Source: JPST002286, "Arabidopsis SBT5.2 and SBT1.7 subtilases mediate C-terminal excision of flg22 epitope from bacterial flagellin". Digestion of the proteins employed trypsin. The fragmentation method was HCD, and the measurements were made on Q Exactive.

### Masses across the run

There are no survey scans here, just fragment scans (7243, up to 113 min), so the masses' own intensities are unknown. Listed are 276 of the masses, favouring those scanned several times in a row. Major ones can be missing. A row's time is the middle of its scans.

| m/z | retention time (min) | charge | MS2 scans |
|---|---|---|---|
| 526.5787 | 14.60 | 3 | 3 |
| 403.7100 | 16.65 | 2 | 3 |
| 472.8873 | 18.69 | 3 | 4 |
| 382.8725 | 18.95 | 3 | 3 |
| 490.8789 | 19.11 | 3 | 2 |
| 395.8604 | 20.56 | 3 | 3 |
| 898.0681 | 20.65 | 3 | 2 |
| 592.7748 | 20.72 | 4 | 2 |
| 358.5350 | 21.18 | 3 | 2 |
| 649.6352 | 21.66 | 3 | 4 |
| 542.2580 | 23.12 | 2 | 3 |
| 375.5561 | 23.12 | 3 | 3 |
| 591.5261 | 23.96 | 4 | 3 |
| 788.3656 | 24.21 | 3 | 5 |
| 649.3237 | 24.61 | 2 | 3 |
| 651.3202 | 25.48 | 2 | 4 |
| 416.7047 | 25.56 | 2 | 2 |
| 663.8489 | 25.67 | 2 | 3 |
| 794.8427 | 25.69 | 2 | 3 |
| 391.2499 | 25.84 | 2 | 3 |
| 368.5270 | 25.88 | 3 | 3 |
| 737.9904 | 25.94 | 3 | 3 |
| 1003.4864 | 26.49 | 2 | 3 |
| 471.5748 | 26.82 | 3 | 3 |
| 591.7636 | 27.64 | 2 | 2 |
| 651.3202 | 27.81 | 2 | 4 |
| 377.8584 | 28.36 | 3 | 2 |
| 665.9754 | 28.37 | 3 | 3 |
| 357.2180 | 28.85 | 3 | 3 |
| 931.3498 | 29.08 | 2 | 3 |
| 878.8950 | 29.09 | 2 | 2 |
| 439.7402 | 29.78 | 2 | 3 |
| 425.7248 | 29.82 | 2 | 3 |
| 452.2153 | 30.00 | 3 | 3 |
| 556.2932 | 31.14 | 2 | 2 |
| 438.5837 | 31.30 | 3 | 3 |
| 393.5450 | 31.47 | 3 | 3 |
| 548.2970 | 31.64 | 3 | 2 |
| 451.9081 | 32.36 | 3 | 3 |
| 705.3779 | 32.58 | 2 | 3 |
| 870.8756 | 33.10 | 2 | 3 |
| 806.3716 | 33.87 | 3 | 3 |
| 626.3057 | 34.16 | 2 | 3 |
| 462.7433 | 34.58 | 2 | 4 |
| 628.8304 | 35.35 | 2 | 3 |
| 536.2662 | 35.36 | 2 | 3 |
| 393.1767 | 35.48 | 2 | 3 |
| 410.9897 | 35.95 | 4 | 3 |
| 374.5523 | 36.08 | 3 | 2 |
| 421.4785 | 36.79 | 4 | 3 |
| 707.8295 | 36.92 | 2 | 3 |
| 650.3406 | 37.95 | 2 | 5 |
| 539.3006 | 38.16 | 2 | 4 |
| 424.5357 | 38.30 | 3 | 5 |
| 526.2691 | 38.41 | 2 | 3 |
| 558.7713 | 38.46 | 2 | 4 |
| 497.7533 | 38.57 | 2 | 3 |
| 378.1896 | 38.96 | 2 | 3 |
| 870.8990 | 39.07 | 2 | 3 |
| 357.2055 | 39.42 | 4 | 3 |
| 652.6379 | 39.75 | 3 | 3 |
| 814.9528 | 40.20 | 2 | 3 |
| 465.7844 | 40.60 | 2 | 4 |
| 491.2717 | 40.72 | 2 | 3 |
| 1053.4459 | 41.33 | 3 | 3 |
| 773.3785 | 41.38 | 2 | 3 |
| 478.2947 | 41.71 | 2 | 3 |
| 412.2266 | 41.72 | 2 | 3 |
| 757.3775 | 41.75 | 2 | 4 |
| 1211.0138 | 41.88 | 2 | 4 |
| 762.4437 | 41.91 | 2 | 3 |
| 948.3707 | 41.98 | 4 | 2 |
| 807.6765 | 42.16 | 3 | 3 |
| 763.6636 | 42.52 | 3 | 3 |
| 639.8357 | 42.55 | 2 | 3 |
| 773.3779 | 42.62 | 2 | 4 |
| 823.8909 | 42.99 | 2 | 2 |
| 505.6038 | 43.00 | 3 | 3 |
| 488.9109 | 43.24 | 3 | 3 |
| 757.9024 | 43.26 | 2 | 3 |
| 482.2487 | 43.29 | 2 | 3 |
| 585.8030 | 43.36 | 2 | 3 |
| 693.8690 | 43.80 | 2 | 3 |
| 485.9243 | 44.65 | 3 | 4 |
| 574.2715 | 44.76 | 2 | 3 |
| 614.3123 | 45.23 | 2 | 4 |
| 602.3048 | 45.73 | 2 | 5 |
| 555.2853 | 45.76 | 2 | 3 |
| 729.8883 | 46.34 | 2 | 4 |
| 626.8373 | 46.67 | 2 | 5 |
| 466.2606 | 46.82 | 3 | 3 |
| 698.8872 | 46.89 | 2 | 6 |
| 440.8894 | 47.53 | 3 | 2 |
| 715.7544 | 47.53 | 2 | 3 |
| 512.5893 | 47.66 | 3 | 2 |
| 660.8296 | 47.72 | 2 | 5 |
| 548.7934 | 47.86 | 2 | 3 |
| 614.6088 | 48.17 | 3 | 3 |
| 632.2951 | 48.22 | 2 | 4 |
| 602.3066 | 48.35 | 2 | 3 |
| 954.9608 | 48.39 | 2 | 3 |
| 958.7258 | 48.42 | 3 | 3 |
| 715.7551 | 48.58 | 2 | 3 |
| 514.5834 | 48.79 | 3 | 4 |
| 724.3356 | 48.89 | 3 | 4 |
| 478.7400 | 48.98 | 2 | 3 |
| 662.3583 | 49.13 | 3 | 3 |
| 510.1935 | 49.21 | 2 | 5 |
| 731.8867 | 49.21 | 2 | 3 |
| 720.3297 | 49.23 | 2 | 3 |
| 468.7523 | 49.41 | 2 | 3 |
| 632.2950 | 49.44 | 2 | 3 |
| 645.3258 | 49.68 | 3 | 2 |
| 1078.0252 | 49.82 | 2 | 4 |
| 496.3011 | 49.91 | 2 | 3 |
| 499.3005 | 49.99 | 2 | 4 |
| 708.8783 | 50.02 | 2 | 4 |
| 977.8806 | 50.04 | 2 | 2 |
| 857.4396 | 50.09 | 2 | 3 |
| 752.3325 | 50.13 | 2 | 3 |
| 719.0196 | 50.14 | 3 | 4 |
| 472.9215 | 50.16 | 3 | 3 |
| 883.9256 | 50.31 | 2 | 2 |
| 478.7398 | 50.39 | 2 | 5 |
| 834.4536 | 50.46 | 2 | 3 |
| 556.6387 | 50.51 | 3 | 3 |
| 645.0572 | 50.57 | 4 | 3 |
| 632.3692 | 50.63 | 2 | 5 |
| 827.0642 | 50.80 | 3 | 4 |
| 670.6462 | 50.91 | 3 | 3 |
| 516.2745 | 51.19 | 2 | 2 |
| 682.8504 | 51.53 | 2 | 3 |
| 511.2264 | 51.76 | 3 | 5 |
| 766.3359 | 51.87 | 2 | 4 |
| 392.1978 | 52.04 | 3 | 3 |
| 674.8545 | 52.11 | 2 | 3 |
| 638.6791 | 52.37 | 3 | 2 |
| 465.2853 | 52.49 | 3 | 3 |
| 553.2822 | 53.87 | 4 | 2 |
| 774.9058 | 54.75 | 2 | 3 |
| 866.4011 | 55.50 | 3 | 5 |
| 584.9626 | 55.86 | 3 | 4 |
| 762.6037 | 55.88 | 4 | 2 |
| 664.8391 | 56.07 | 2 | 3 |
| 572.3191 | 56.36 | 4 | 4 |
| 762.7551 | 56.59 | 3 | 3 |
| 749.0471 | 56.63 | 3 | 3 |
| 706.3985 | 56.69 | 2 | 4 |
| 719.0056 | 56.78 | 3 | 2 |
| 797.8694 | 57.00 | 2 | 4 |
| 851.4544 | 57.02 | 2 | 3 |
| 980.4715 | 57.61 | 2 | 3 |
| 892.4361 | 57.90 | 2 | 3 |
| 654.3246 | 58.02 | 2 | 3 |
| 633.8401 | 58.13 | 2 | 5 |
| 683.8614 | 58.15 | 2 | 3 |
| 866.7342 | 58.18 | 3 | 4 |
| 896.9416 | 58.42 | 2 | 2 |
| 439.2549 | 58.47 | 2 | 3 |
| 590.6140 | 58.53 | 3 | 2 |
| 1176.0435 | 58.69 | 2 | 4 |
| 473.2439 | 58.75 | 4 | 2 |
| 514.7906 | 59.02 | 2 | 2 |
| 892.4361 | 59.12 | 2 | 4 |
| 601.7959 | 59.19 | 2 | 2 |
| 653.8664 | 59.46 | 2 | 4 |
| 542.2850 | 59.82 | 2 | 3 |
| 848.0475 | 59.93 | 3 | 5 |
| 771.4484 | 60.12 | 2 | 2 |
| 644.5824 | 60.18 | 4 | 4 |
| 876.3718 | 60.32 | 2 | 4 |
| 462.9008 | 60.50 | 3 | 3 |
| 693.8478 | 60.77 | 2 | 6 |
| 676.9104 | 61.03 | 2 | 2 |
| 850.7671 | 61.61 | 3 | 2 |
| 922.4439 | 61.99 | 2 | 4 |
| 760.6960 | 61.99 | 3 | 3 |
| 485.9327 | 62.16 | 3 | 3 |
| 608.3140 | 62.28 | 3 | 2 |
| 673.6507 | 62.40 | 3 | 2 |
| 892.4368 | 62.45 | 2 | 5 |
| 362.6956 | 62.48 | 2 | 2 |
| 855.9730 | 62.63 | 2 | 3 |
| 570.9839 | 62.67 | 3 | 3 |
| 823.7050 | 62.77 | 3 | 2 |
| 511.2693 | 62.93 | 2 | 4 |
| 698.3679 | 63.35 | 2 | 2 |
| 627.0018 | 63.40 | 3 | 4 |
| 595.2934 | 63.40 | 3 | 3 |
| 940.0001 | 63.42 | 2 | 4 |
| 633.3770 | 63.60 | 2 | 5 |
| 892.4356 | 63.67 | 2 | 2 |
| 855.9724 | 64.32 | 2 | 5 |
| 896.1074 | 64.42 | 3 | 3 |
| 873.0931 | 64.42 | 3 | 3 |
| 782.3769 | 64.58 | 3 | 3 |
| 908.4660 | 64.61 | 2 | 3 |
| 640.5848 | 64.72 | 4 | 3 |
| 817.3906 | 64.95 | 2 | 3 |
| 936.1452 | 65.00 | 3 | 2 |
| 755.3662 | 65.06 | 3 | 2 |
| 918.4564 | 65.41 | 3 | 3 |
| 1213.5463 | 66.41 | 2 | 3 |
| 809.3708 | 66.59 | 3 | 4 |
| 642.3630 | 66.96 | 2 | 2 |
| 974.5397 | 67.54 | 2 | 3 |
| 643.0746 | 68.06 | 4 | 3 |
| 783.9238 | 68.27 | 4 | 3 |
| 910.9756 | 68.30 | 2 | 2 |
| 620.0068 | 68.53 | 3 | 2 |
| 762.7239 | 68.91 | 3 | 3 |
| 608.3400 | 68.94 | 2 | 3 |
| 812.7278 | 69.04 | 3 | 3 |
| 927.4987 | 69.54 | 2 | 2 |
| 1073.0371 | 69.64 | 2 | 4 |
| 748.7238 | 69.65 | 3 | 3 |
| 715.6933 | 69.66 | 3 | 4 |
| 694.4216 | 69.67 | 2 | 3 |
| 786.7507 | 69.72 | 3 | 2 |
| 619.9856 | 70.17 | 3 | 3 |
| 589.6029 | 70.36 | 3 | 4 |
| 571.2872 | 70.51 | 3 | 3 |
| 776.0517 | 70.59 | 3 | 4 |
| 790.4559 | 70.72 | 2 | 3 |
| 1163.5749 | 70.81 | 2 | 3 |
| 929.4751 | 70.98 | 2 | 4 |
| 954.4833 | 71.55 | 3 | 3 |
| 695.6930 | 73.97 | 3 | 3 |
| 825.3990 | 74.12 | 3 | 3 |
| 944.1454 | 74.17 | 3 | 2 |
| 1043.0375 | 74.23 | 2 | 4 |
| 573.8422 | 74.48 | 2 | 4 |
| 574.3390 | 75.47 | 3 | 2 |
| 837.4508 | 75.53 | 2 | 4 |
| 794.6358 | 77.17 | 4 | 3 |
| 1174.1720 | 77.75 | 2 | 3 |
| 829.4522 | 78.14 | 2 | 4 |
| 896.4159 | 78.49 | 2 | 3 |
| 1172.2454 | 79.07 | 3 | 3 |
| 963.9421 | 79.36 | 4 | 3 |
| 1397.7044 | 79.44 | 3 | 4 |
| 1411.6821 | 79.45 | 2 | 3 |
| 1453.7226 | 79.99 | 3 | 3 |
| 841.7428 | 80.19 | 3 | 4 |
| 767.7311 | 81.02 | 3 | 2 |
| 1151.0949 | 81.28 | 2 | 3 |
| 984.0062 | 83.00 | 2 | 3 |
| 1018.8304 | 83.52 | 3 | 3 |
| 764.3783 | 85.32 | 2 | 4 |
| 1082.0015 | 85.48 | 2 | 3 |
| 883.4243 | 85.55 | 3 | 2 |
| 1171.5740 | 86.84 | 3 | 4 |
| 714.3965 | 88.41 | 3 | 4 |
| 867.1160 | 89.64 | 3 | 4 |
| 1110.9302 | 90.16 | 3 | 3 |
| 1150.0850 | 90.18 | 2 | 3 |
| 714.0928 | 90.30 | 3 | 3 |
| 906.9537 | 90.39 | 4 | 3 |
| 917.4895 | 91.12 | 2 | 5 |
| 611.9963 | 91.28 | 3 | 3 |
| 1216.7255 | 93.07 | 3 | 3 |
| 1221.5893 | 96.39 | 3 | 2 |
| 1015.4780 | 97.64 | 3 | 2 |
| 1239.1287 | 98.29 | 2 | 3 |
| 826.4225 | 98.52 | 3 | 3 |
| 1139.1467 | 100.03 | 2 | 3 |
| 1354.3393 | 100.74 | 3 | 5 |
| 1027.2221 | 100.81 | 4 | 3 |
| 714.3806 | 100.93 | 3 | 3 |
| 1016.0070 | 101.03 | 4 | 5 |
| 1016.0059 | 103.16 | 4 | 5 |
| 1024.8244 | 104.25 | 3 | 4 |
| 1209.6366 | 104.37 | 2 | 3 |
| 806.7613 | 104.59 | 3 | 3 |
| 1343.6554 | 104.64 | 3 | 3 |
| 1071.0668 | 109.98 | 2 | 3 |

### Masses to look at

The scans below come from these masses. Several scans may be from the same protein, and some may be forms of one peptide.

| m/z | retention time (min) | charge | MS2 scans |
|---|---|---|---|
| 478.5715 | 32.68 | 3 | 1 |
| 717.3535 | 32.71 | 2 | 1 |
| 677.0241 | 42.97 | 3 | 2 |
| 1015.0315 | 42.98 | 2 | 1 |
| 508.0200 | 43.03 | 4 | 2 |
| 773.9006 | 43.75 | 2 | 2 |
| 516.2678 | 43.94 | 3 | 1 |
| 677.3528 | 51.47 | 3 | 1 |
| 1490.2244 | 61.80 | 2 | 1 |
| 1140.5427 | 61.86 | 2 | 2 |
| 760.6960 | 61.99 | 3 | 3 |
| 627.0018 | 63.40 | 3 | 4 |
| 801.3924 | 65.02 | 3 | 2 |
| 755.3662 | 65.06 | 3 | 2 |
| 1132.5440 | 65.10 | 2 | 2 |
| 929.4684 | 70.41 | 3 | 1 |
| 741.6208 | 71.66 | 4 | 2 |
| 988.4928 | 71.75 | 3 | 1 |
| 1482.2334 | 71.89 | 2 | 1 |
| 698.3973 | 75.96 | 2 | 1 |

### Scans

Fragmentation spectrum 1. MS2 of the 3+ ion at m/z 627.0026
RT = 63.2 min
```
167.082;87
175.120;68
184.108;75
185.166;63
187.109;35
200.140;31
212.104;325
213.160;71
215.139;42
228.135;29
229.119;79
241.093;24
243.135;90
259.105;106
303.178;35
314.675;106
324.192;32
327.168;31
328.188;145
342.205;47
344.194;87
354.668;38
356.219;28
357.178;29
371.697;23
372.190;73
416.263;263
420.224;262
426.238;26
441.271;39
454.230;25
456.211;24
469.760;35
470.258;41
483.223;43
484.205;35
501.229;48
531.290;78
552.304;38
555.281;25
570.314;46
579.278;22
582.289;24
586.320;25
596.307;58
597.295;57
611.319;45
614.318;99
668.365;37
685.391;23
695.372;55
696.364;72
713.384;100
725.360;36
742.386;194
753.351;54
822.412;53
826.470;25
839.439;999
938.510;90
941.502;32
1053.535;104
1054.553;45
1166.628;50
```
Sequence: GSNIELVLDVPNPDLQR (99%)
Peak identities:
175.120  y1
184.108  PN-CO internal
185.166  LV-CO internal
200.140  NI-CO internal
212.104  PN internal
213.160  LV internal
215.139  IE-CO internal
228.135  NI internal
229.119  LD internal
241.093  b3-H2O
243.135  IE internal
259.105  b3
303.178  y2
314.675  y5^2
324.192  ELV-H2O internal
328.188  VLD internal
342.205  ELV internal
344.194  a4
356.219  IEL internal
357.178  NIE internal
371.697  y6^2
372.190  b4
416.263  y3
420.224  y7^2
441.271  LVLD internal
454.230  PDLQ internal
469.760  y8^2
470.258  y8^2+i
483.223  b5-H2O
484.205  b5-NH3
501.229  b5
531.290  y4
586.320  a6
596.307  b6-H2O
597.295  b6-NH3
611.319  y5-NH3
614.318  b6
685.391  a7
695.372  b7-H2O
696.364  b7-NH3
713.384  b7
725.360  y6-NH3
742.386  y6
822.412  y7-NH3
826.470  b8
839.439  y7
938.510  y8
941.502  b9
1053.535  y9
1166.628  y10

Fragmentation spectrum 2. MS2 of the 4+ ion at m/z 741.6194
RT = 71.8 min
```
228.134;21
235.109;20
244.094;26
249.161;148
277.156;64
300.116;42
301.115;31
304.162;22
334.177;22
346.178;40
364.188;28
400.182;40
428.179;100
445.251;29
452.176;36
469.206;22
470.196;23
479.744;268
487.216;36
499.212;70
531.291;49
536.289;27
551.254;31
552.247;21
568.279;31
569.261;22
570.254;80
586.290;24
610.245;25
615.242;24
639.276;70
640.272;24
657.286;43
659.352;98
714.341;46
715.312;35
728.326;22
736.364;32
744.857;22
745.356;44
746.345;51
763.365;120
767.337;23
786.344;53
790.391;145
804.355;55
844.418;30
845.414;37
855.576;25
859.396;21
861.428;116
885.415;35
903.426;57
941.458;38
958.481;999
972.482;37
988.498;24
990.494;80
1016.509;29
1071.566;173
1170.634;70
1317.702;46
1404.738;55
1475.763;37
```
Sequence: YISVGNEVQPSDQAASFVLPAMQNIER (99%)
Peak identities:
228.134  VQ internal
235.109  SF internal
244.094  NE internal
249.161  a2
277.156  b2
301.115  GNE internal
304.162  y2
334.177  SFV internal
346.178  b3-H2O
364.188  b3
400.182  VGNE internal
428.179  QPSD internal
445.251  b4-H2O
479.744  y8^2
531.291  y4
536.289  y9^2
570.254  PSDQAA internal
659.352  y5
745.356  b7-H2O
746.345  b7-NH3
763.365  b7
790.391  y6
844.418  b8-H2O
845.414  b8-NH3
861.428  y7
941.458  y8-NH3
958.481  y8
972.482  b9-H2O
988.498  prec^3
990.494  b9
1071.566  y9
1170.634  y10
1317.702  y11
1404.738  y12
1475.763  y13

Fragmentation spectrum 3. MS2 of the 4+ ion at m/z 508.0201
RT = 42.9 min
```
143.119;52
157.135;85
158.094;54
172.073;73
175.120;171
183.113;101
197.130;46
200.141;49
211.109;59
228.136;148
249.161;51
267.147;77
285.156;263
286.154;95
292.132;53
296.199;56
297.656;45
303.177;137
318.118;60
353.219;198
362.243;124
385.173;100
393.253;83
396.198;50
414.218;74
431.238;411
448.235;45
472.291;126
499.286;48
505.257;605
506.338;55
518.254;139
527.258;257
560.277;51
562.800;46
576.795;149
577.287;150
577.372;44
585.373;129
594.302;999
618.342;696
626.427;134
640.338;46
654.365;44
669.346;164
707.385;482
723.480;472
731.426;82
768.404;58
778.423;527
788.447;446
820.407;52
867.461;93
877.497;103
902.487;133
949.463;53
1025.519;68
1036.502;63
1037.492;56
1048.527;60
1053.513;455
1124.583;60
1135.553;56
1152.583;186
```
Sequence: NGNNLRPASEVVALYQQR (99%)
Peak identities:
158.094  y1-NH3
172.073  b2
175.120  y1
200.141  NL-CO internal
228.136  NL internal
286.154  y2-NH3
292.132  YQ internal
297.656  y4^2
303.177  y2
385.173  PASE internal
431.238  y3
518.254  b10-H2O^2
527.258  b10^2
576.795  b11^2
594.302  y4
669.346  b6
707.385  y5
778.423  y6
820.407  b8-NH3
877.497  y7
1025.519  a10
1053.513  b10
1124.583  a11
1135.553  b11-NH3
1152.583  b11

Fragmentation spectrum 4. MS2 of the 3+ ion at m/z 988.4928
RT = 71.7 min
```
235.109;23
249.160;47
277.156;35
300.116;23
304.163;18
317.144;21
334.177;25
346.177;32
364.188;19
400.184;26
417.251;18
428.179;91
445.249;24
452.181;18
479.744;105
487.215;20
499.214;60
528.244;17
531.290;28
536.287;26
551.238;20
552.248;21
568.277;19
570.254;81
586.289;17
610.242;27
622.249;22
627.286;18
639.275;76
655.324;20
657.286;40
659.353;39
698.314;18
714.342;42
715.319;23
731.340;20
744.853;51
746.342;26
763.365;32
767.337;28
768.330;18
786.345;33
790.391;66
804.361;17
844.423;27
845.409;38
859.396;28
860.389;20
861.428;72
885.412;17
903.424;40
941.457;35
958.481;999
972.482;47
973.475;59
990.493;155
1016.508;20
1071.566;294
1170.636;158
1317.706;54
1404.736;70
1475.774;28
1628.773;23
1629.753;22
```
The same neutral mass as scan 2, in a different charge state and at about the same time. Recurring here: that scan's y8, y8^2, y9, y9^2, y10, y11, y12 and y13.
Sequence: YISVGNEVQPSDQAASFVLPAMQNIER (99%)
Peak identities:
235.109  SF internal
249.160  a2
277.156  b2
304.163  y2
334.177  SFV internal
346.177  b3-H2O
364.188  b3
400.184  VGNE internal
417.251  y3
428.179  QPSD internal
445.249  b4-H2O
479.744  y8^2
499.214  PSDQA internal
531.290  y4
536.287  y9^2
570.254  PSDQAA internal
655.324  PAMQNI internal
659.353  y5
746.342  b7-NH3
763.365  b7
790.391  y6
844.423  b8-H2O
845.409  b8-NH3
861.428  y7
941.457  y8-NH3
958.481  y8
972.482  b9-H2O
973.475  b9-NH3
990.493  b9
1071.566  y9
1170.636  y10
1317.706  y11
1404.736  y12
1475.774  y13
1628.773  b16-H2O
1629.753  b16-NH3

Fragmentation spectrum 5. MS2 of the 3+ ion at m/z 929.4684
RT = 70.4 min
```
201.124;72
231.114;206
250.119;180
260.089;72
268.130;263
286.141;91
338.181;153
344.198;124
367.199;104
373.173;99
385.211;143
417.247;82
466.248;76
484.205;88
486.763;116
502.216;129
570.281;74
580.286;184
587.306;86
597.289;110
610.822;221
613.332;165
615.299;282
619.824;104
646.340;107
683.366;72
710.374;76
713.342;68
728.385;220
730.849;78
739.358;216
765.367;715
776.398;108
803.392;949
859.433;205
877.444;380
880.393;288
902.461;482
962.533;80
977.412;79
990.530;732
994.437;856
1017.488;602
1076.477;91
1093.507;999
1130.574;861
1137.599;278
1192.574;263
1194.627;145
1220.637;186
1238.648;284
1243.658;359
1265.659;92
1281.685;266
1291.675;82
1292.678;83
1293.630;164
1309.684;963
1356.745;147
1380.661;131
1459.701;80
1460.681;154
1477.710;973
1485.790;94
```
Sequence: DIRLDYTLFTAPSTVVNDGQNQYR (90%)
Peak identities:
201.124  a2
268.130  PST-H2O internal
286.141  PST internal
338.181  y2
385.211  PSTV internal
486.763  b8-H2O^2
580.286  y4
610.822  b10-H2O^2
613.332  b5
619.824  b10^2
646.340  b11-H2O^2
730.849  y13-NH3^2
739.358  y13^2
765.367  y6
776.398  b6
859.433  b7-H2O
877.444  b7
880.393  y7
962.533  a8
977.412  y8-NH3
990.530  b8
994.437  y8
1076.477  y9-NH3
1093.507  y9
1137.599  b9
1192.574  y10
1220.637  b10-H2O
1238.648  b10
1281.685  a11
1291.675  b11-H2O
1292.678  b11-H2O+i
1293.630  y11
1309.684  b11
1380.661  y12
1459.701  y13-H2O
1460.681  y13-NH3
1477.710  y13
Probable co-eluting peptide: GSDIELILDVPSSDLER, 2+, precursor 929.47. Ions: b3 260.089, b4 373.173, y3 417.247, b5 502.216, b6 615.299, b7 728.385, y7 803.392, y8 902.461, y9 1017.488, y10 1130.574, y11 1243.658, y12 1356.745, y13 1485.790

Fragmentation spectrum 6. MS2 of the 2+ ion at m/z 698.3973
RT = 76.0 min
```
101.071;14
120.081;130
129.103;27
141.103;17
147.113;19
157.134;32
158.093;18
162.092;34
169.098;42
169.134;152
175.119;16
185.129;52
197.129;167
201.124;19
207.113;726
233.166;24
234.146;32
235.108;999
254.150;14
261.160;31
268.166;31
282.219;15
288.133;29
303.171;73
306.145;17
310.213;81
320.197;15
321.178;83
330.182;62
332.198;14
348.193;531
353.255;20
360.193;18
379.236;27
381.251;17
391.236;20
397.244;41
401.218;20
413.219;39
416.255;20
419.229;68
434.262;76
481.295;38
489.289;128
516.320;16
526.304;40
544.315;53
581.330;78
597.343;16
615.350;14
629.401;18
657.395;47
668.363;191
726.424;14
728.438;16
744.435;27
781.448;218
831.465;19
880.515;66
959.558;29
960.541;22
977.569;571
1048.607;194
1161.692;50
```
Sequence: SFIAPVISFLSSK (99%)
Peak identities:
120.081  imm(F)
129.103  y1-H2O
141.103  AP-CO internal
147.113  y1
157.134  IA-CO internal
169.098  AP internal
169.134  PV-CO internal
185.129  IA internal
197.129  PV internal
201.124  IS internal
207.113  a2
233.166  FI-CO internal
234.146  y2
235.108  b2
261.160  FI internal
268.166  APV internal
303.171  y3-H2O
310.213  PVI internal
320.197  a3
321.178  y3
330.182  b3-H2O
332.198  FIA internal
348.193  b3
381.251  IAPV internal
391.236  a4
397.244  PVIS internal
401.218  b4-H2O
416.255  y4-H2O
419.229  b4
434.262  y4
489.289  y9^2
544.315  PVISF internal
581.330  y5
597.343  b6-H2O
615.350  b6
657.395  PVISFL internal
668.363  y6
728.438  b7
781.448  y7
880.515  y8
959.558  y9-H2O
960.541  y9-NH3
977.569  y9
1048.607  y10
1161.692  y11

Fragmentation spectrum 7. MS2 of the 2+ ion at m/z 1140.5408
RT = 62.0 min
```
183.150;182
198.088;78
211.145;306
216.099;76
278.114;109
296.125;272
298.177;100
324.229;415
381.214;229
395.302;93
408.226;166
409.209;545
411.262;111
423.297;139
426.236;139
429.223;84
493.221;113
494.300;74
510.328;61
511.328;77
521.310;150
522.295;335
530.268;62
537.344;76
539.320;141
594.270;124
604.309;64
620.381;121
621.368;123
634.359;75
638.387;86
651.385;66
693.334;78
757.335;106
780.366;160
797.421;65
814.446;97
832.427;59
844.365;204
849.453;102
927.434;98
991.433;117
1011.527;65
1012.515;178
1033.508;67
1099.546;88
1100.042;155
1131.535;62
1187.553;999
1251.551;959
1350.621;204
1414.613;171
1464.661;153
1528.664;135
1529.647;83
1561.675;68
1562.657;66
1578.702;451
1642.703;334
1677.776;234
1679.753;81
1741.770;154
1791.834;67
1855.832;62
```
Sequence: QSPLLVNNYPYFSYTGNM(ox)R (99%)
Peak identities:
183.150  PL-CO internal
198.088  b2-H2O
211.145  PL internal
216.099  b2
278.114  NY internal
296.125  b3-NH3
298.177  SPL internal
324.229  PLL internal
408.226  b4-H2O
409.209  b4-NH3
411.262  SPLL internal
423.297  PLLV internal
426.236  b4
429.223  y4-CH4SO
493.221  y4
511.328  a5
521.310  b5-H2O
522.295  b5-NH3
530.268  y5-CH4SO
537.344  PLLVN internal
539.320  b5
594.270  y5
620.381  b6-H2O
621.368  b6-NH3
638.387  b6
651.385  PLLVNN internal
693.334  y6-CH4SO
757.335  y6
780.366  y7-CH4SO
844.365  y7
849.453  b8-NH3
927.434  y8-CH4SO
991.433  y8
1011.527  b9-H2O
1012.515  b9-NH3
1131.535  prec-H2O^2
1187.553  y10-CH4SO
1251.551  y10
1350.621  y11-CH4SO
1414.613  y11
1464.661  y12-CH4SO
1528.664  y12
1578.702  y13-CH4SO
1642.703  y13
1677.776  y14-CH4SO
1741.770  y14

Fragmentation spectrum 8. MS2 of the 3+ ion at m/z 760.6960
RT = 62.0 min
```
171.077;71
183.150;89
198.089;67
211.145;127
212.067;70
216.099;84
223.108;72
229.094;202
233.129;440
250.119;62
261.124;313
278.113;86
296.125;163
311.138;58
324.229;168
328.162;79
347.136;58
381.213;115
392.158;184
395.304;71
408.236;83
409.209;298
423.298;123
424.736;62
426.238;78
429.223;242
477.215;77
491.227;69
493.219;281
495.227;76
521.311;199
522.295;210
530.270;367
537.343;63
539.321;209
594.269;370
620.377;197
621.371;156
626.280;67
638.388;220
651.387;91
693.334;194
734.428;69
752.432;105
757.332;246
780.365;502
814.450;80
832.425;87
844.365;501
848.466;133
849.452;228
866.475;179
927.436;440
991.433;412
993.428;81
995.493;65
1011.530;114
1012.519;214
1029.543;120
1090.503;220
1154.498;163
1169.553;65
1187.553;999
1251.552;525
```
The same neutral mass as scan 7, in a different charge state and at about the same time. Recurring here: that scan's b5, b6, y4, y5, y6, y7, y8 and y10.
Sequence: QSPLLVNNYPYFSYTGNM(ox)R (99%)
Peak identities:
183.150  PL-CO internal
198.089  b2-H2O
211.145  PL internal
216.099  b2
229.094  NN internal
233.129  YP-CO internal
250.119  NY-CO internal
261.124  YP internal
278.113  NY internal
296.125  b3-NH3
311.138  YF internal
324.229  PLL internal
328.162  VNN internal
392.158  NNY internal
409.209  b4-NH3
423.298  PLLV internal
426.238  b4
429.223  y4-CH4SO
491.227  VNNY internal
493.219  y4
495.227  PYFS internal
521.311  b5-H2O
522.295  b5-NH3
530.270  y5-CH4SO
537.343  PLLVN internal
539.321  b5
594.269  y5
620.377  b6-H2O
626.280  y10^2
638.388  b6
651.387  PLLVNN internal
693.334  y6-CH4SO
734.428  b7-H2O
752.432  b7
757.332  y6
780.365  y7-CH4SO
844.365  y7
848.466  b8-H2O
849.452  b8-NH3
866.475  b8
927.436  y8-CH4SO
991.433  y8
1011.530  b9-H2O
1012.519  b9-NH3
1029.543  b9
1090.503  y9-CH4SO
1154.498  y9
1187.553  y10-CH4SO
1251.552  y10

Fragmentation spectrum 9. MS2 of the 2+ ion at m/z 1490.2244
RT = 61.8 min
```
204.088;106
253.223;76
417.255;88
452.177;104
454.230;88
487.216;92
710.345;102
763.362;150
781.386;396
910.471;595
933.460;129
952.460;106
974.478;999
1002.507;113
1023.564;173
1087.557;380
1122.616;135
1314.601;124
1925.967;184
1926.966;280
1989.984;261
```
Sequence: YISVGNEVQPSDQAASFVLPAM(ox)QNIER (60%)
Peak identities:
454.230  EVQP internal
763.362  b7
910.471  y8-CH4SO
974.478  y8
1023.564  y9-CH4SO
1087.557  b10
1925.967  y18-CH4SO
1926.966  y18-CH4SO+i
1989.984  y18

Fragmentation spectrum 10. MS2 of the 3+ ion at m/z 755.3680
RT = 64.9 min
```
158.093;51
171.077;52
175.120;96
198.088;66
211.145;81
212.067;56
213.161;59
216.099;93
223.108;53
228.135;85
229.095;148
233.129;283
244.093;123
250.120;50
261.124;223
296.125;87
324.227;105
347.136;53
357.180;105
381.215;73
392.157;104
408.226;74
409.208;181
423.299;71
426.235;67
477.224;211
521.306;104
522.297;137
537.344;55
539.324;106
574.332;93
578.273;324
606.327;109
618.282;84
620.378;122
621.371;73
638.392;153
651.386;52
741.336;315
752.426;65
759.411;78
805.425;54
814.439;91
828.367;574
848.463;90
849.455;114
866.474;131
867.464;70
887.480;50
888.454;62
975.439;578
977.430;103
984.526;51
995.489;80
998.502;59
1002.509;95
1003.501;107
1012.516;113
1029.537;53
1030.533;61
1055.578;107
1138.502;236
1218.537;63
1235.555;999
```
Against scan 8, this peptide measures about 15.98 Da lighter. Shared peaks include that scan's b2, b4, b5, b6, b7, b8 and b9. Shifted by that mass: scan 8's y4 to 477.224, y5 to 578.273, y6 to 741.336, y7 to 828.367, y8 to 975.439.
Sequence: QSPLLVNNYPYFSYTGNMR (99%)
Peak identities:
158.093  y1-NH3
175.120  y1
198.088  b2-H2O
211.145  PL internal
213.161  LV internal
216.099  b2
229.095  NN internal
233.129  YP-CO internal
261.124  YP internal
296.125  b3-NH3
324.227  PLL internal
392.157  NNY internal
408.226  b4-H2O
409.208  b4-NH3
423.299  PLLV internal
426.235  b4
477.224  y4
521.306  b5-H2O
522.297  b5-NH3
537.344  PLLVN internal
539.324  b5
578.273  y5
618.282  y10^2
620.378  b6-H2O
638.392  b6
651.386  PLLVNN internal
741.336  y6
752.426  b7
828.367  y7
848.463  b8-H2O
849.455  b8-NH3
866.474  b8
975.439  y8
1012.516  b9-NH3
1029.537  b9
1030.533  b9+i
1138.502  y9
1218.537  y10-NH3
1235.555  y10

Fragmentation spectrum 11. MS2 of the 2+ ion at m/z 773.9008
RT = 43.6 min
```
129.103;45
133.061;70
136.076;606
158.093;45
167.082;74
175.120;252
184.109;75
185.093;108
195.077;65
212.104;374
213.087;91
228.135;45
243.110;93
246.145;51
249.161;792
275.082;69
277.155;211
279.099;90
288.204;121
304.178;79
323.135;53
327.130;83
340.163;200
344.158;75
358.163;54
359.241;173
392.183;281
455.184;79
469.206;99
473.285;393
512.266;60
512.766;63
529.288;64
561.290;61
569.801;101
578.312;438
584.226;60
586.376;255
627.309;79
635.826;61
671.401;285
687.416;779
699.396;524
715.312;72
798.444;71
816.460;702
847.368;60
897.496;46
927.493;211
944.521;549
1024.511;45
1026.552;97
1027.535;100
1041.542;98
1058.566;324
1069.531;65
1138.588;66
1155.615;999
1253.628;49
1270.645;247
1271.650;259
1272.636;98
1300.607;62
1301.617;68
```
Sequence: LYDPNQETLNALR (90%)
Peak identities:
136.076  imm(Y)
158.093  y1-NH3
175.120  y1
184.109  PN-CO internal
185.093  DP-CO internal
212.104  PN internal
213.087  DP internal
228.135  LN internal
243.110  NQ internal
249.161  a2
277.155  b2
279.099  YD internal
288.204  y2
327.130  DPN internal
340.163  PNQ internal
359.241  y3
392.183  b3
469.206  PNQE internal
473.285  y4
569.801  y10-NH3^2
578.312  y10^2
627.309  y11-NH3^2
635.826  y11^2
687.416  y6
798.444  y7-H2O
816.460  y7
927.493  y8-NH3
944.521  y8
1041.542  y9-NH3
1058.566  y9
1138.588  y10-NH3
1155.615  y10
1253.628  y11-NH3
1270.645  y11
1271.650  y11+i
Probable co-eluting peptide: RFPQGLPTEC(cam)NLN, 2+, precursor 773.38. Ions: y1 133.061, y2 246.145, b2 304.178, b4 529.288, b6 699.396, y7 847.368, b8 897.496, b11 1300.607

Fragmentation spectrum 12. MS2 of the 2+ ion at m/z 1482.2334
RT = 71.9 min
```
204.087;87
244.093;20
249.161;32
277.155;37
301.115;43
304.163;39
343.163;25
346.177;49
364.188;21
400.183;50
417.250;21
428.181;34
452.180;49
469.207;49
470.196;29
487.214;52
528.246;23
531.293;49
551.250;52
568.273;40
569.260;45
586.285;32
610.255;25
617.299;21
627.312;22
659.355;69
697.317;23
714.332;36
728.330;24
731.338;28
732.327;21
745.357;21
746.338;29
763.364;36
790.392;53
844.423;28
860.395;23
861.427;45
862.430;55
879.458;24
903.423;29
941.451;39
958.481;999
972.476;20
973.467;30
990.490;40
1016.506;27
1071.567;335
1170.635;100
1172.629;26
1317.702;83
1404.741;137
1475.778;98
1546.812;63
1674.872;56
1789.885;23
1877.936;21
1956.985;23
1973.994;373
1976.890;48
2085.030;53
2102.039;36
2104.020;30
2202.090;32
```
The same neutral mass as scan 2, in a different charge state and at about the same time. The peaks in common include scan 2's y6, y7, y8, y9, y10, y11, y12 and y13.
Sequence: YISVGNEVQPSDQAASFVLPAMQNIER (99%)
Peak identities:
244.093  NE internal
249.161  a2
277.155  b2
301.115  GNE internal
304.163  y2
343.163  NEV internal
346.177  b3-H2O
364.188  b3
400.183  VGNE internal
417.250  y3
428.181  QPSD internal
531.293  y4
617.299  b6-NH3
659.355  y5
745.357  b7-H2O
746.338  b7-NH3
763.364  b7
790.392  y6
844.423  b8-H2O
861.427  y7
862.430  b8
941.451  y8-NH3
958.481  y8
972.476  b9-H2O
973.467  b9-NH3
990.490  b9
1071.567  y9
1170.635  y10
1317.702  y11
1404.741  y12
1475.778  y13
1546.812  y14
1674.872  y15
1789.885  y16
1973.994  y18
2085.030  b20-H2O
2102.039  y19

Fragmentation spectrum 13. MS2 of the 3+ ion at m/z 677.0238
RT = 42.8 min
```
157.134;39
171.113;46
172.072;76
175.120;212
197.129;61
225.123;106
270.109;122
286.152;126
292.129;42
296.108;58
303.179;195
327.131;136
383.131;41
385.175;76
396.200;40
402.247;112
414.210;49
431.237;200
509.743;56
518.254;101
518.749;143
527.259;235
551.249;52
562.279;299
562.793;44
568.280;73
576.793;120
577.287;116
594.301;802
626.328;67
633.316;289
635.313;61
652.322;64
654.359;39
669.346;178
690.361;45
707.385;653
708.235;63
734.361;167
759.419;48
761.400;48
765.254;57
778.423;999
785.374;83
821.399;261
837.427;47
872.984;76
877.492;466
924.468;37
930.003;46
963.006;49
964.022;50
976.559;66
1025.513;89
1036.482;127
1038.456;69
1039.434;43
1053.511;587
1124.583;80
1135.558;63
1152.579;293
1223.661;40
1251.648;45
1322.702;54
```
Same neutral mass as scan 3, at another charge and at about the same time. Recurring here: scan 3's b11^2, y1, y2, y3, y4, y5, y6 and y7.
Sequence: NGNNLRPASEVVALYQQR (99%)
Peak identities:
171.113  VA internal
172.072  b2
175.120  y1
286.152  y2-NH3
292.129  YQ internal
303.179  y2
383.131  b4-NH3
385.175  PASE internal
414.210  y3-NH3
431.237  y3
518.254  b10-H2O^2
518.749  b10-NH3^2
527.259  b10^2
568.280  b11-NH3^2
576.793  b11^2
594.301  y4
626.328  b12^2
652.322  b6-NH3
669.346  b6
690.361  y5-NH3
707.385  y5
761.400  y6-NH3
778.423  y6
837.427  b8
877.492  y7
924.468  b9
976.559  y8
1025.513  a10
1036.482  b10-NH3
1053.511  b10
1124.583  a11
1135.558  b11-NH3
1152.579  b11
1223.661  a12
1251.648  b12

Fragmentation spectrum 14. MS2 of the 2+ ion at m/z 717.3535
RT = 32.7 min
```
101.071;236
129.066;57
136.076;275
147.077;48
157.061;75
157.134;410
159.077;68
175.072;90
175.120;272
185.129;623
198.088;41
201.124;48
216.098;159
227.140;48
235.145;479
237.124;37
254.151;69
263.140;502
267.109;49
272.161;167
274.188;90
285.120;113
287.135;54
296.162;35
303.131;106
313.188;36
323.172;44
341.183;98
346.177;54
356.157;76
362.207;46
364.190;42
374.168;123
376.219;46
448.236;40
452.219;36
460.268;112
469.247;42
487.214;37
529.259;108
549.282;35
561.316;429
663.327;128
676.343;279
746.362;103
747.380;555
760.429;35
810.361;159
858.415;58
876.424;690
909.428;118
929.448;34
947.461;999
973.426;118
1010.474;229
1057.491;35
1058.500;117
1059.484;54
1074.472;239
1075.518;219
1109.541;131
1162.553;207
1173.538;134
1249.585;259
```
Sequence: LASSQAEADTWVR (99%)
Peak identities:
101.071  imm(Q)
147.077  SS-CO internal
157.061  SS-H2O internal
157.134  a2
159.077  AS internal
175.072  SS internal
175.120  y1
185.129  b2
198.088  SQ-H2O internal
216.098  SQ internal
254.151  b3-H2O
272.161  b3
274.188  y2
285.120  SSQ-H2O internal
287.135  SQA internal
303.131  SSQ internal
341.183  b4-H2O
374.168  ASSQ internal
460.268  y3
469.247  b5-H2O
529.259  y9-H2O^2
561.316  y4
676.343  y5
747.380  y6
858.415  y7-H2O
876.424  y7
929.448  y8-H2O
947.461  y8
1058.500  y9-NH3
1075.518  y9
1162.553  y10
1249.585  y11
Probable co-eluting peptide: VYVTYM(ox)NTC(cam)IR, 2+, precursor 718.34. Ions: b2 263.140, b3 362.207, y3 448.236, y4 549.282, y5 663.327, y6 810.361, y7 973.426, y8 1074.472, y9 1173.538

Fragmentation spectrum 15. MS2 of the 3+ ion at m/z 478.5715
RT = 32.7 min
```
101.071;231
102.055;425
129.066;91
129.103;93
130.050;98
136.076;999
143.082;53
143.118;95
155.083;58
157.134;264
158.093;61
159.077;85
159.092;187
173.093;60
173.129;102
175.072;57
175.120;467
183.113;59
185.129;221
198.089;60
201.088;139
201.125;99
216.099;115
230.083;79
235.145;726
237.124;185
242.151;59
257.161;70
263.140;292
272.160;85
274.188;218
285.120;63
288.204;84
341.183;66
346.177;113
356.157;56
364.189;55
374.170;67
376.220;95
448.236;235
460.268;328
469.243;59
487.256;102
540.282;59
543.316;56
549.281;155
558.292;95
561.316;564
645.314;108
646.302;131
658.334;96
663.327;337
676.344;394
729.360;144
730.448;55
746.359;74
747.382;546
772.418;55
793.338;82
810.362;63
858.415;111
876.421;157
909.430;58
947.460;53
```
Same neutral mass as scan 14, in a different charge state and at about the same time. Recurring here: that scan's y1, y2, y3, y4, y5, y6, y7 and y8.
Sequence: LASSQAEADTWVR (99%)
Peak identities:
101.071  imm(Q)
102.055  imm(E)
157.134  a2
158.093  y1-NH3
159.077  AS internal
159.092  imm(W)
173.093  AE-CO internal
175.072  SS internal
175.120  y1
185.129  b2
198.089  SQ-H2O internal
201.088  AE internal
216.099  SQ internal
257.161  y2-NH3
272.160  b3
274.188  y2
341.183  b4-H2O
374.170  ASSQ internal
460.268  y3
469.243  b5-H2O
487.256  b5
540.282  b6-H2O
558.292  b6
561.316  y4
658.334  y5-H2O
676.344  y5
747.382  y6
858.415  y7-H2O
876.421  y7
947.460  y8
Probable co-eluting peptide: VYVTYM(ox)NTC(cam)IR, 3+, precursor 479.23. Ions: b2 263.140, y2 288.204, y3 448.236, y4 549.281, y5 663.327, y6 810.362

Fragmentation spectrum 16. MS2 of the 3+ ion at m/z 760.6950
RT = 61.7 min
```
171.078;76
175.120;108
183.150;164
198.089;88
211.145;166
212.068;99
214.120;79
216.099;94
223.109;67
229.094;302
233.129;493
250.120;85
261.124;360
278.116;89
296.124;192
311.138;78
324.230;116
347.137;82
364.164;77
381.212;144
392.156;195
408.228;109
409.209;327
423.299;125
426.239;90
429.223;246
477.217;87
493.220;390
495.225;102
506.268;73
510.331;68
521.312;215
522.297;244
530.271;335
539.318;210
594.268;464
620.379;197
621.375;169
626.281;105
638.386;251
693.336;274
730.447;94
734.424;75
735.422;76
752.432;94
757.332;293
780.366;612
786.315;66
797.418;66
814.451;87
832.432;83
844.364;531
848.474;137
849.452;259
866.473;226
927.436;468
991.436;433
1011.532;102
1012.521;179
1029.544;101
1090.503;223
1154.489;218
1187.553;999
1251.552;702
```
The same precursor as scan 8 and at about the same time. The peaks in common include scan 8's y4, y5, y6, y7, y8, y9, y10 and y10^2.
Sequence: QSPLLVNNYPYFSYTGNM(ox)R (99%)
Peak identities:
175.120  y1
183.150  PL-CO internal
198.089  b2-H2O
211.145  PL internal
214.120  VN internal
216.099  b2
229.094  NN internal
233.129  YP-CO internal
250.120  NY-CO internal
261.124  YP internal
278.116  NY internal
296.124  b3-NH3
311.138  YF internal
324.230  PLL internal
392.156  NNY internal
408.228  b4-H2O
409.209  b4-NH3
423.299  PLLV internal
426.239  b4
429.223  y4-CH4SO
493.220  y4
495.225  PYFS internal
521.312  b5-H2O
522.297  b5-NH3
530.271  y5-CH4SO
539.318  b5
594.268  y5
620.379  b6-H2O
626.281  y10^2
638.386  b6
693.336  y6-CH4SO
734.424  b7-H2O
752.432  b7
757.332  y6
780.366  y7-CH4SO
844.364  y7
848.474  b8-H2O
849.452  b8-NH3
866.473  b8
927.436  y8-CH4SO
991.436  y8
1011.532  b9-H2O
1012.521  b9-NH3
1029.544  b9
1090.503  y9-CH4SO
1154.489  y9
1187.553  y10-CH4SO
1251.552  y10

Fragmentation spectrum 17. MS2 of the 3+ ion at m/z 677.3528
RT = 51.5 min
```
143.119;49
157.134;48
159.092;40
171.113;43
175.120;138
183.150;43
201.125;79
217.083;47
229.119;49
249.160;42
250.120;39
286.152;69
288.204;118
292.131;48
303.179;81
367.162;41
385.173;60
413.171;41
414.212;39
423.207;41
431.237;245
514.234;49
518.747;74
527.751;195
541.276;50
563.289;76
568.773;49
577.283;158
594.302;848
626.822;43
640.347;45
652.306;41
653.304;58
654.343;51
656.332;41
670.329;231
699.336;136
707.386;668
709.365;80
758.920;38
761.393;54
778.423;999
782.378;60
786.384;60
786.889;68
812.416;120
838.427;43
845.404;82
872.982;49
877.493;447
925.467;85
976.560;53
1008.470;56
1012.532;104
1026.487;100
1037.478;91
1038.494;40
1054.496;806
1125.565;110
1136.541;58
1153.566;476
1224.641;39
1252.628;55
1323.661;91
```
Sequence: N(deam)GNNLRPASEVVALYQQR (35%); alternatively NGNN(deam)LRPASEVVALYQQR (30%); alternatively NGN(deam)NLRPASEVVALYQQR (20%)
The peaks do not settle the modification site.
Peak identities under the best match:
143.119  VA-CO internal
171.113  VA internal
175.120  y1
201.125  EV-CO internal
217.083  SE internal
229.119  EV internal
286.152  y2-NH3
292.131  YQ internal
303.179  y2
385.173  PASE internal
414.212  y3-NH3
431.237  y3
518.747  b10-H2O^2
527.751  b10^2
568.773  b11-NH3^2
577.283  b11^2
594.302  y4
626.822  b12^2
653.304  b6-NH3
670.329  b6
707.386  y5
758.920  y13^2
761.393  y6-NH3
778.423  y6
838.427  b8
877.493  y7
976.560  y8
1037.478  b10-NH3
1054.496  b10
1125.565  a11
1136.541  b11-NH3
1153.566  b11
1224.641  a12
1252.628  b12
1323.661  b13

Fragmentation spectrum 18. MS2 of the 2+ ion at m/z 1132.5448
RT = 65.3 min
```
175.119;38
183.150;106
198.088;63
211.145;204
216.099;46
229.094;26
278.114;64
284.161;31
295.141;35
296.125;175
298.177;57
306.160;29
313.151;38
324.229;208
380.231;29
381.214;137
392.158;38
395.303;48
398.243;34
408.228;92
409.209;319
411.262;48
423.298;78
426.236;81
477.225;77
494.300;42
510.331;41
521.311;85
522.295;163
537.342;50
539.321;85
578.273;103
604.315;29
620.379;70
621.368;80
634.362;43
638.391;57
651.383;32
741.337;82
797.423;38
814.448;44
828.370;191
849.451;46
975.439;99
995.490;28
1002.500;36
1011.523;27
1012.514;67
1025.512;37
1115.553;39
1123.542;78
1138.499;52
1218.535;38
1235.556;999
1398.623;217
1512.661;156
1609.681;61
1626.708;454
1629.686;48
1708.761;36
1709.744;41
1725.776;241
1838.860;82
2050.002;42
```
Same neutral mass as scan 10, in a different charge state and at about the same time. Recurring here: scan 10's y1, y4, y5, y6, y7, y8, y9 and y10.
Sequence: QSPLLVNNYPYFSYTGNMR (99%)
Peak identities:
175.119  y1
183.150  PL-CO internal
198.088  b2-H2O
211.145  PL internal
216.099  b2
229.094  NN internal
278.114  NY internal
295.141  b3-H2O
296.125  b3-NH3
298.177  SPL internal
306.160  y2
313.151  b3
324.229  PLL internal
392.158  NNY internal
398.243  a4
408.228  b4-H2O
409.209  b4-NH3
411.262  SPLL internal
423.298  PLLV internal
426.236  b4
477.225  y4
521.311  b5-H2O
522.295  b5-NH3
537.342  PLLVN internal
539.321  b5
578.273  y5
620.379  b6-H2O
621.368  b6-NH3
638.391  b6
651.383  PLLVNN internal
741.337  y6
828.370  y7
849.451  b8-NH3
975.439  y8
1011.523  b9-H2O
1012.514  b9-NH3
1123.542  prec-H2O^2
1138.499  y9
1218.535  y10-NH3
1235.556  y10
1398.623  y11
1512.661  y12
1609.681  y13-NH3
1626.708  y13
1708.761  y14-NH3
1725.776  y14
1838.860  y15

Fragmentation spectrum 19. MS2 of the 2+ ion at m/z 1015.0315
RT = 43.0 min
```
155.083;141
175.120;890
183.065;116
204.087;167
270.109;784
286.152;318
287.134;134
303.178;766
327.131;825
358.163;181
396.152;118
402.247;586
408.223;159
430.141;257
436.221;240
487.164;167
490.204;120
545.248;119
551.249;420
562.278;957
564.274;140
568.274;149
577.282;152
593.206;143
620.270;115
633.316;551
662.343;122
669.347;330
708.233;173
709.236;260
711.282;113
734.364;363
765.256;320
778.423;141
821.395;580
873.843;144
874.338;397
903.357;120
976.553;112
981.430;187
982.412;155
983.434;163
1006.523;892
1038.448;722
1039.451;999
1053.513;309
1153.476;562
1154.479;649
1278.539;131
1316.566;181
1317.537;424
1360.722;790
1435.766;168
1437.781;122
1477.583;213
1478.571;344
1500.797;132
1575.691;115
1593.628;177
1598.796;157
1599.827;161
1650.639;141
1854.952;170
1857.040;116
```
The same neutral mass as scan 13, in a different charge state and at about the same time. The peaks in common include that scan's b6, b10, y1, y2, y6 and y8.
Sequence: NGNNLRPASEVVALYQQR (90%)
Peak identities:
175.120  y1
286.152  y2-NH3
303.178  y2
568.274  b11-NH3^2
577.282  y4-NH3
669.347  b6
778.423  y6
976.553  y8
1006.523  prec-NH3^2
1053.513  b10
1360.722  y12
1435.766  b14
1854.952  b17

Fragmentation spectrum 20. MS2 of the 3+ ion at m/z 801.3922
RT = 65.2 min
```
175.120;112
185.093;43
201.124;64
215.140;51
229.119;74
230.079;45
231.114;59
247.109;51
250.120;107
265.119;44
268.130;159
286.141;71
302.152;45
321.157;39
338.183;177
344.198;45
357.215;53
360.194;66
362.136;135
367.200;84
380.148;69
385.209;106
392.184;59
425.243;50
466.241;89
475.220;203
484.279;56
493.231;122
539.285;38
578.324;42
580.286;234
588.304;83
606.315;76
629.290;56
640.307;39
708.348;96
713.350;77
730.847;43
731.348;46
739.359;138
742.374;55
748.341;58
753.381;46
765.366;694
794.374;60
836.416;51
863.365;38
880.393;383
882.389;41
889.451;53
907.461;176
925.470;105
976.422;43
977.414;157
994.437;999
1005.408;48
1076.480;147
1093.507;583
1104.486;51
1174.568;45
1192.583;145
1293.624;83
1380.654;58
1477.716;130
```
Against scan 5, this peptide measures about 384.23 Da lighter. The peaks in common include scan 5's y7, y8, y9, y10, y11, y12, y13 and y13^2. Moved by the same mass: that scan's b8 to 606.315 (b5 here), b9 to 753.381 (b6 here), b11 to 925.470 (b8 here).
Sequence: LDYTLFTAPSTVVNDGQNQYR (99%)
Peak identities:
175.120  y1
185.093  PS internal
201.124  a2
215.140  TL internal
229.119  b2
230.079  ND internal
247.109  YT-H2O internal
265.119  YT internal
268.130  PST-H2O internal
286.141  PST internal
321.157  y2-NH3
338.183  y2
362.136  DYT-H2O internal
380.148  DYT internal
385.209  PSTV internal
392.184  b3
466.241  y3
475.220  b4-H2O
484.279  PSTVV internal
493.231  b4
578.324  a5
580.286  y4
588.304  b5-H2O
606.315  b5
708.348  y5
730.847  y13-NH3^2
731.348  y13-NH3^2+i
739.359  y13^2
748.341  y6-NH3
753.381  b6
765.366  y6
836.416  b7-H2O
863.365  y7-NH3
880.393  y7
907.461  b8-H2O
925.470  b8
976.422  y8-H2O
977.414  y8-NH3
994.437  y8
1076.480  y9-NH3
1093.507  y9
1174.568  y10-H2O
1192.583  y10
1293.624  y11
1380.654  y12
1477.716  y13

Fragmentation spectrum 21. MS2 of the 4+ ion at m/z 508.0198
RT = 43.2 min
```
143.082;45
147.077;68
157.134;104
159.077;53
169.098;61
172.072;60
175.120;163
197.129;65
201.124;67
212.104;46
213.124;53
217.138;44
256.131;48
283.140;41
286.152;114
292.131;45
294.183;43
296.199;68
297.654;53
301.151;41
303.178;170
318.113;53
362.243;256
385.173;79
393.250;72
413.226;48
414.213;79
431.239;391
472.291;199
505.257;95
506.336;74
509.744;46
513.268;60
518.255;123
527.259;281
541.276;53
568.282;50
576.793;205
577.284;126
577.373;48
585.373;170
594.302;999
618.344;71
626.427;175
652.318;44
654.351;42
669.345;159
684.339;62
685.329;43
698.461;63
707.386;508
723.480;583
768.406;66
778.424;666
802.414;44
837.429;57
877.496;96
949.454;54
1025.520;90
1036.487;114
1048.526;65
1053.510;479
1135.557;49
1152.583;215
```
The same neutral mass as scan 13, in a different charge state and at about the same time. Shared peaks include scan 13's b11^2, y1, y2, y3, y4, y5, y6 and y7.
Sequence: NGNNLRPASEVVALYQQR (99%)
Peak identities:
159.077  AS internal
169.098  PA internal
172.072  b2
175.120  y1
256.131  PAS internal
286.152  y2-NH3
292.131  YQ internal
297.654  y4^2
303.178  y2
385.173  PASE internal
413.226  y3-H2O
414.213  y3-NH3
431.239  y3
518.255  b10-H2O^2
527.259  b10^2
568.282  b11-NH3^2
576.793  b11^2
594.302  y4
652.318  b6-NH3
669.345  b6
707.386  y5
778.424  y6
837.429  b8
877.496  y7
1025.520  a10
1036.487  b10-NH3
1053.510  b10
1135.557  b11-NH3
1152.583  b11

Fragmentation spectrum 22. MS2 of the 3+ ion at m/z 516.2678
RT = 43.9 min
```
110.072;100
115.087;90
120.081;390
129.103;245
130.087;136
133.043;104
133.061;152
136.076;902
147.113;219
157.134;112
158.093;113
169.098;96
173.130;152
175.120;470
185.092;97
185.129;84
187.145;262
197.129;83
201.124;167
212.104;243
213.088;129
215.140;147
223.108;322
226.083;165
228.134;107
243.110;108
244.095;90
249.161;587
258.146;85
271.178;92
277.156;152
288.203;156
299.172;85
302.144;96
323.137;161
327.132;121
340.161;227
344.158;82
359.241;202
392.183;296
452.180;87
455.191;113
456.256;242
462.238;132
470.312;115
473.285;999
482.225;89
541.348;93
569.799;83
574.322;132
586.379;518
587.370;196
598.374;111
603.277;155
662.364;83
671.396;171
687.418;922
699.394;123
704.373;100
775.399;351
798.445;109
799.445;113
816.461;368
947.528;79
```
The same neutral mass as scan 11, in a different charge state and at about the same time. Shared peaks include that scan's b2, b3, y1, y2, y3, y4, y6 and y7.
Sequence: LYDPNQETLNALR (99%)
Peak identities:
136.076  imm(Y)
157.134  AL-CO internal
158.093  y1-NH3
175.120  y1
185.092  DP-CO internal
185.129  AL internal
187.145  TL-CO internal
197.129  TL-H2O internal
212.104  PN internal
213.088  DP internal
215.140  TL internal
228.134  LN internal
243.110  NQ internal
249.161  a2
271.178  y2-NH3
277.156  b2
288.203  y2
299.172  LNA internal
327.132  DPN internal
340.161  PNQ internal
359.241  y3
392.183  b3
455.191  DPNQ internal
456.256  y4-NH3
473.285  y4
569.799  y10-NH3^2
603.277  b5
687.418  y6
798.445  y7-H2O
799.445  y7-H2O+i
816.461  y7

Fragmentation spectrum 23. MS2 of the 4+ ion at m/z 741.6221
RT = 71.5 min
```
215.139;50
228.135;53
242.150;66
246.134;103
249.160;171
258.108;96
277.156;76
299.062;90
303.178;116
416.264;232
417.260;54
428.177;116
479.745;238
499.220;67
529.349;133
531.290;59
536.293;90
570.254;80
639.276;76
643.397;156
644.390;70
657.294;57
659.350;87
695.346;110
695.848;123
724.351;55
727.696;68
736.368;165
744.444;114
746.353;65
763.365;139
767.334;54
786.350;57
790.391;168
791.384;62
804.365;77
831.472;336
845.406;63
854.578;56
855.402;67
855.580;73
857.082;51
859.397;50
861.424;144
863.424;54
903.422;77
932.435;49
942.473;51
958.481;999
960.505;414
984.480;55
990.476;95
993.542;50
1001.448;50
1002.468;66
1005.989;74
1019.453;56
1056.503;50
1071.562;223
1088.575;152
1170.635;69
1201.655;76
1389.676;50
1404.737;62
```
Same neutral mass as scan 4, at another charge and at about the same time. Shared peaks include that scan's y5, y6, y7, y8, y8^2, y9, y10 and y12.
Sequence: YISVGNEVQPSDQAASFVLPAMQNIER (90%)
Peak identities:
249.160  a2
277.156  b2
428.177  QPSD internal
479.745  y8^2
499.220  PSDQA internal
531.290  y4
570.254  PSDQAA internal
659.350  y5
763.365  b7
790.391  y6
845.406  b8-NH3
861.424  y7
958.481  y8
1071.562  y9
1170.635  y10
1404.737  y12

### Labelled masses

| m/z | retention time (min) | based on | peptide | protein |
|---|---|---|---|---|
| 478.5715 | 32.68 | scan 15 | LASSQAEADTWVR | BG3 |
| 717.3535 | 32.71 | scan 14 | LASSQAEADTWVR | BG3 |
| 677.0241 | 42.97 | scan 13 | NGNNLRPASEVVALYQQR | BG3 |
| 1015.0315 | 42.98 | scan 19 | NGNNLRPASEVVALYQQR | BG3 |
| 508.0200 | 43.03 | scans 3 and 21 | NGNNLRPASEVVALYQQR | BG3 |
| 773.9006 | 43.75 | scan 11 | LYDPNQETLNALR | BG3 |
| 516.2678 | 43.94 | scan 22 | LYDPNQETLNALR | BG3 |
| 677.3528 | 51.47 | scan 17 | N(deam)GNNLRPASEVVALYQQR (site uncertain) | BG3 |
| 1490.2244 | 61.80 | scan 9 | YISVGNEVQPSDQAASFVLPAM(ox)QNIER (uncertain) | BG3, if the peptide is right |
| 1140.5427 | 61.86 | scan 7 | QSPLLVNNYPYFSYTGNM(ox)R | BG3 |
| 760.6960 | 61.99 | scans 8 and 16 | QSPLLVNNYPYFSYTGNM(ox)R | BG3 |
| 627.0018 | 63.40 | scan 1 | GSNIELVLDVPNPDLQR | BG3 |
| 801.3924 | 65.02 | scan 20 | LDYTLFTAPSTVVNDGQNQYR | BG3 |
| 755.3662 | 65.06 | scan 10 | QSPLLVNNYPYFSYTGNMR | BG3 |
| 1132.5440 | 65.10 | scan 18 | QSPLLVNNYPYFSYTGNMR | BG3 |
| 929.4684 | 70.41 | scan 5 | DIRLDYTLFTAPSTVVNDGQNQYR | BG3 |
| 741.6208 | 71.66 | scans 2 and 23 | YISVGNEVQPSDQAASFVLPAMQNIER | BG3 |
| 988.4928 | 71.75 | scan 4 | YISVGNEVQPSDQAASFVLPAMQNIER | BG3 |
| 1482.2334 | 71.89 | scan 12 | YISVGNEVQPSDQAASFVLPAMQNIER | BG3 |
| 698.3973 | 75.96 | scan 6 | SFIAPVISFLSSK | BG3 |

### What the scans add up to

- Scans 1, 2, 3, 4, 5, 6, 7, 8, 10, 11, 12, 13, 14, 15, 16, 17, 18, 19, 20, 21, 22 and 23: 9 peptides of Probable glucan endo-1,3-beta-glucosidase BG3 (BG3, F4J270, Arabidopsis thaliana). These scans cover residues 42-59, 66-108, 121-147 and 181-236 of its 341 residues. Scan 9 may belong here too.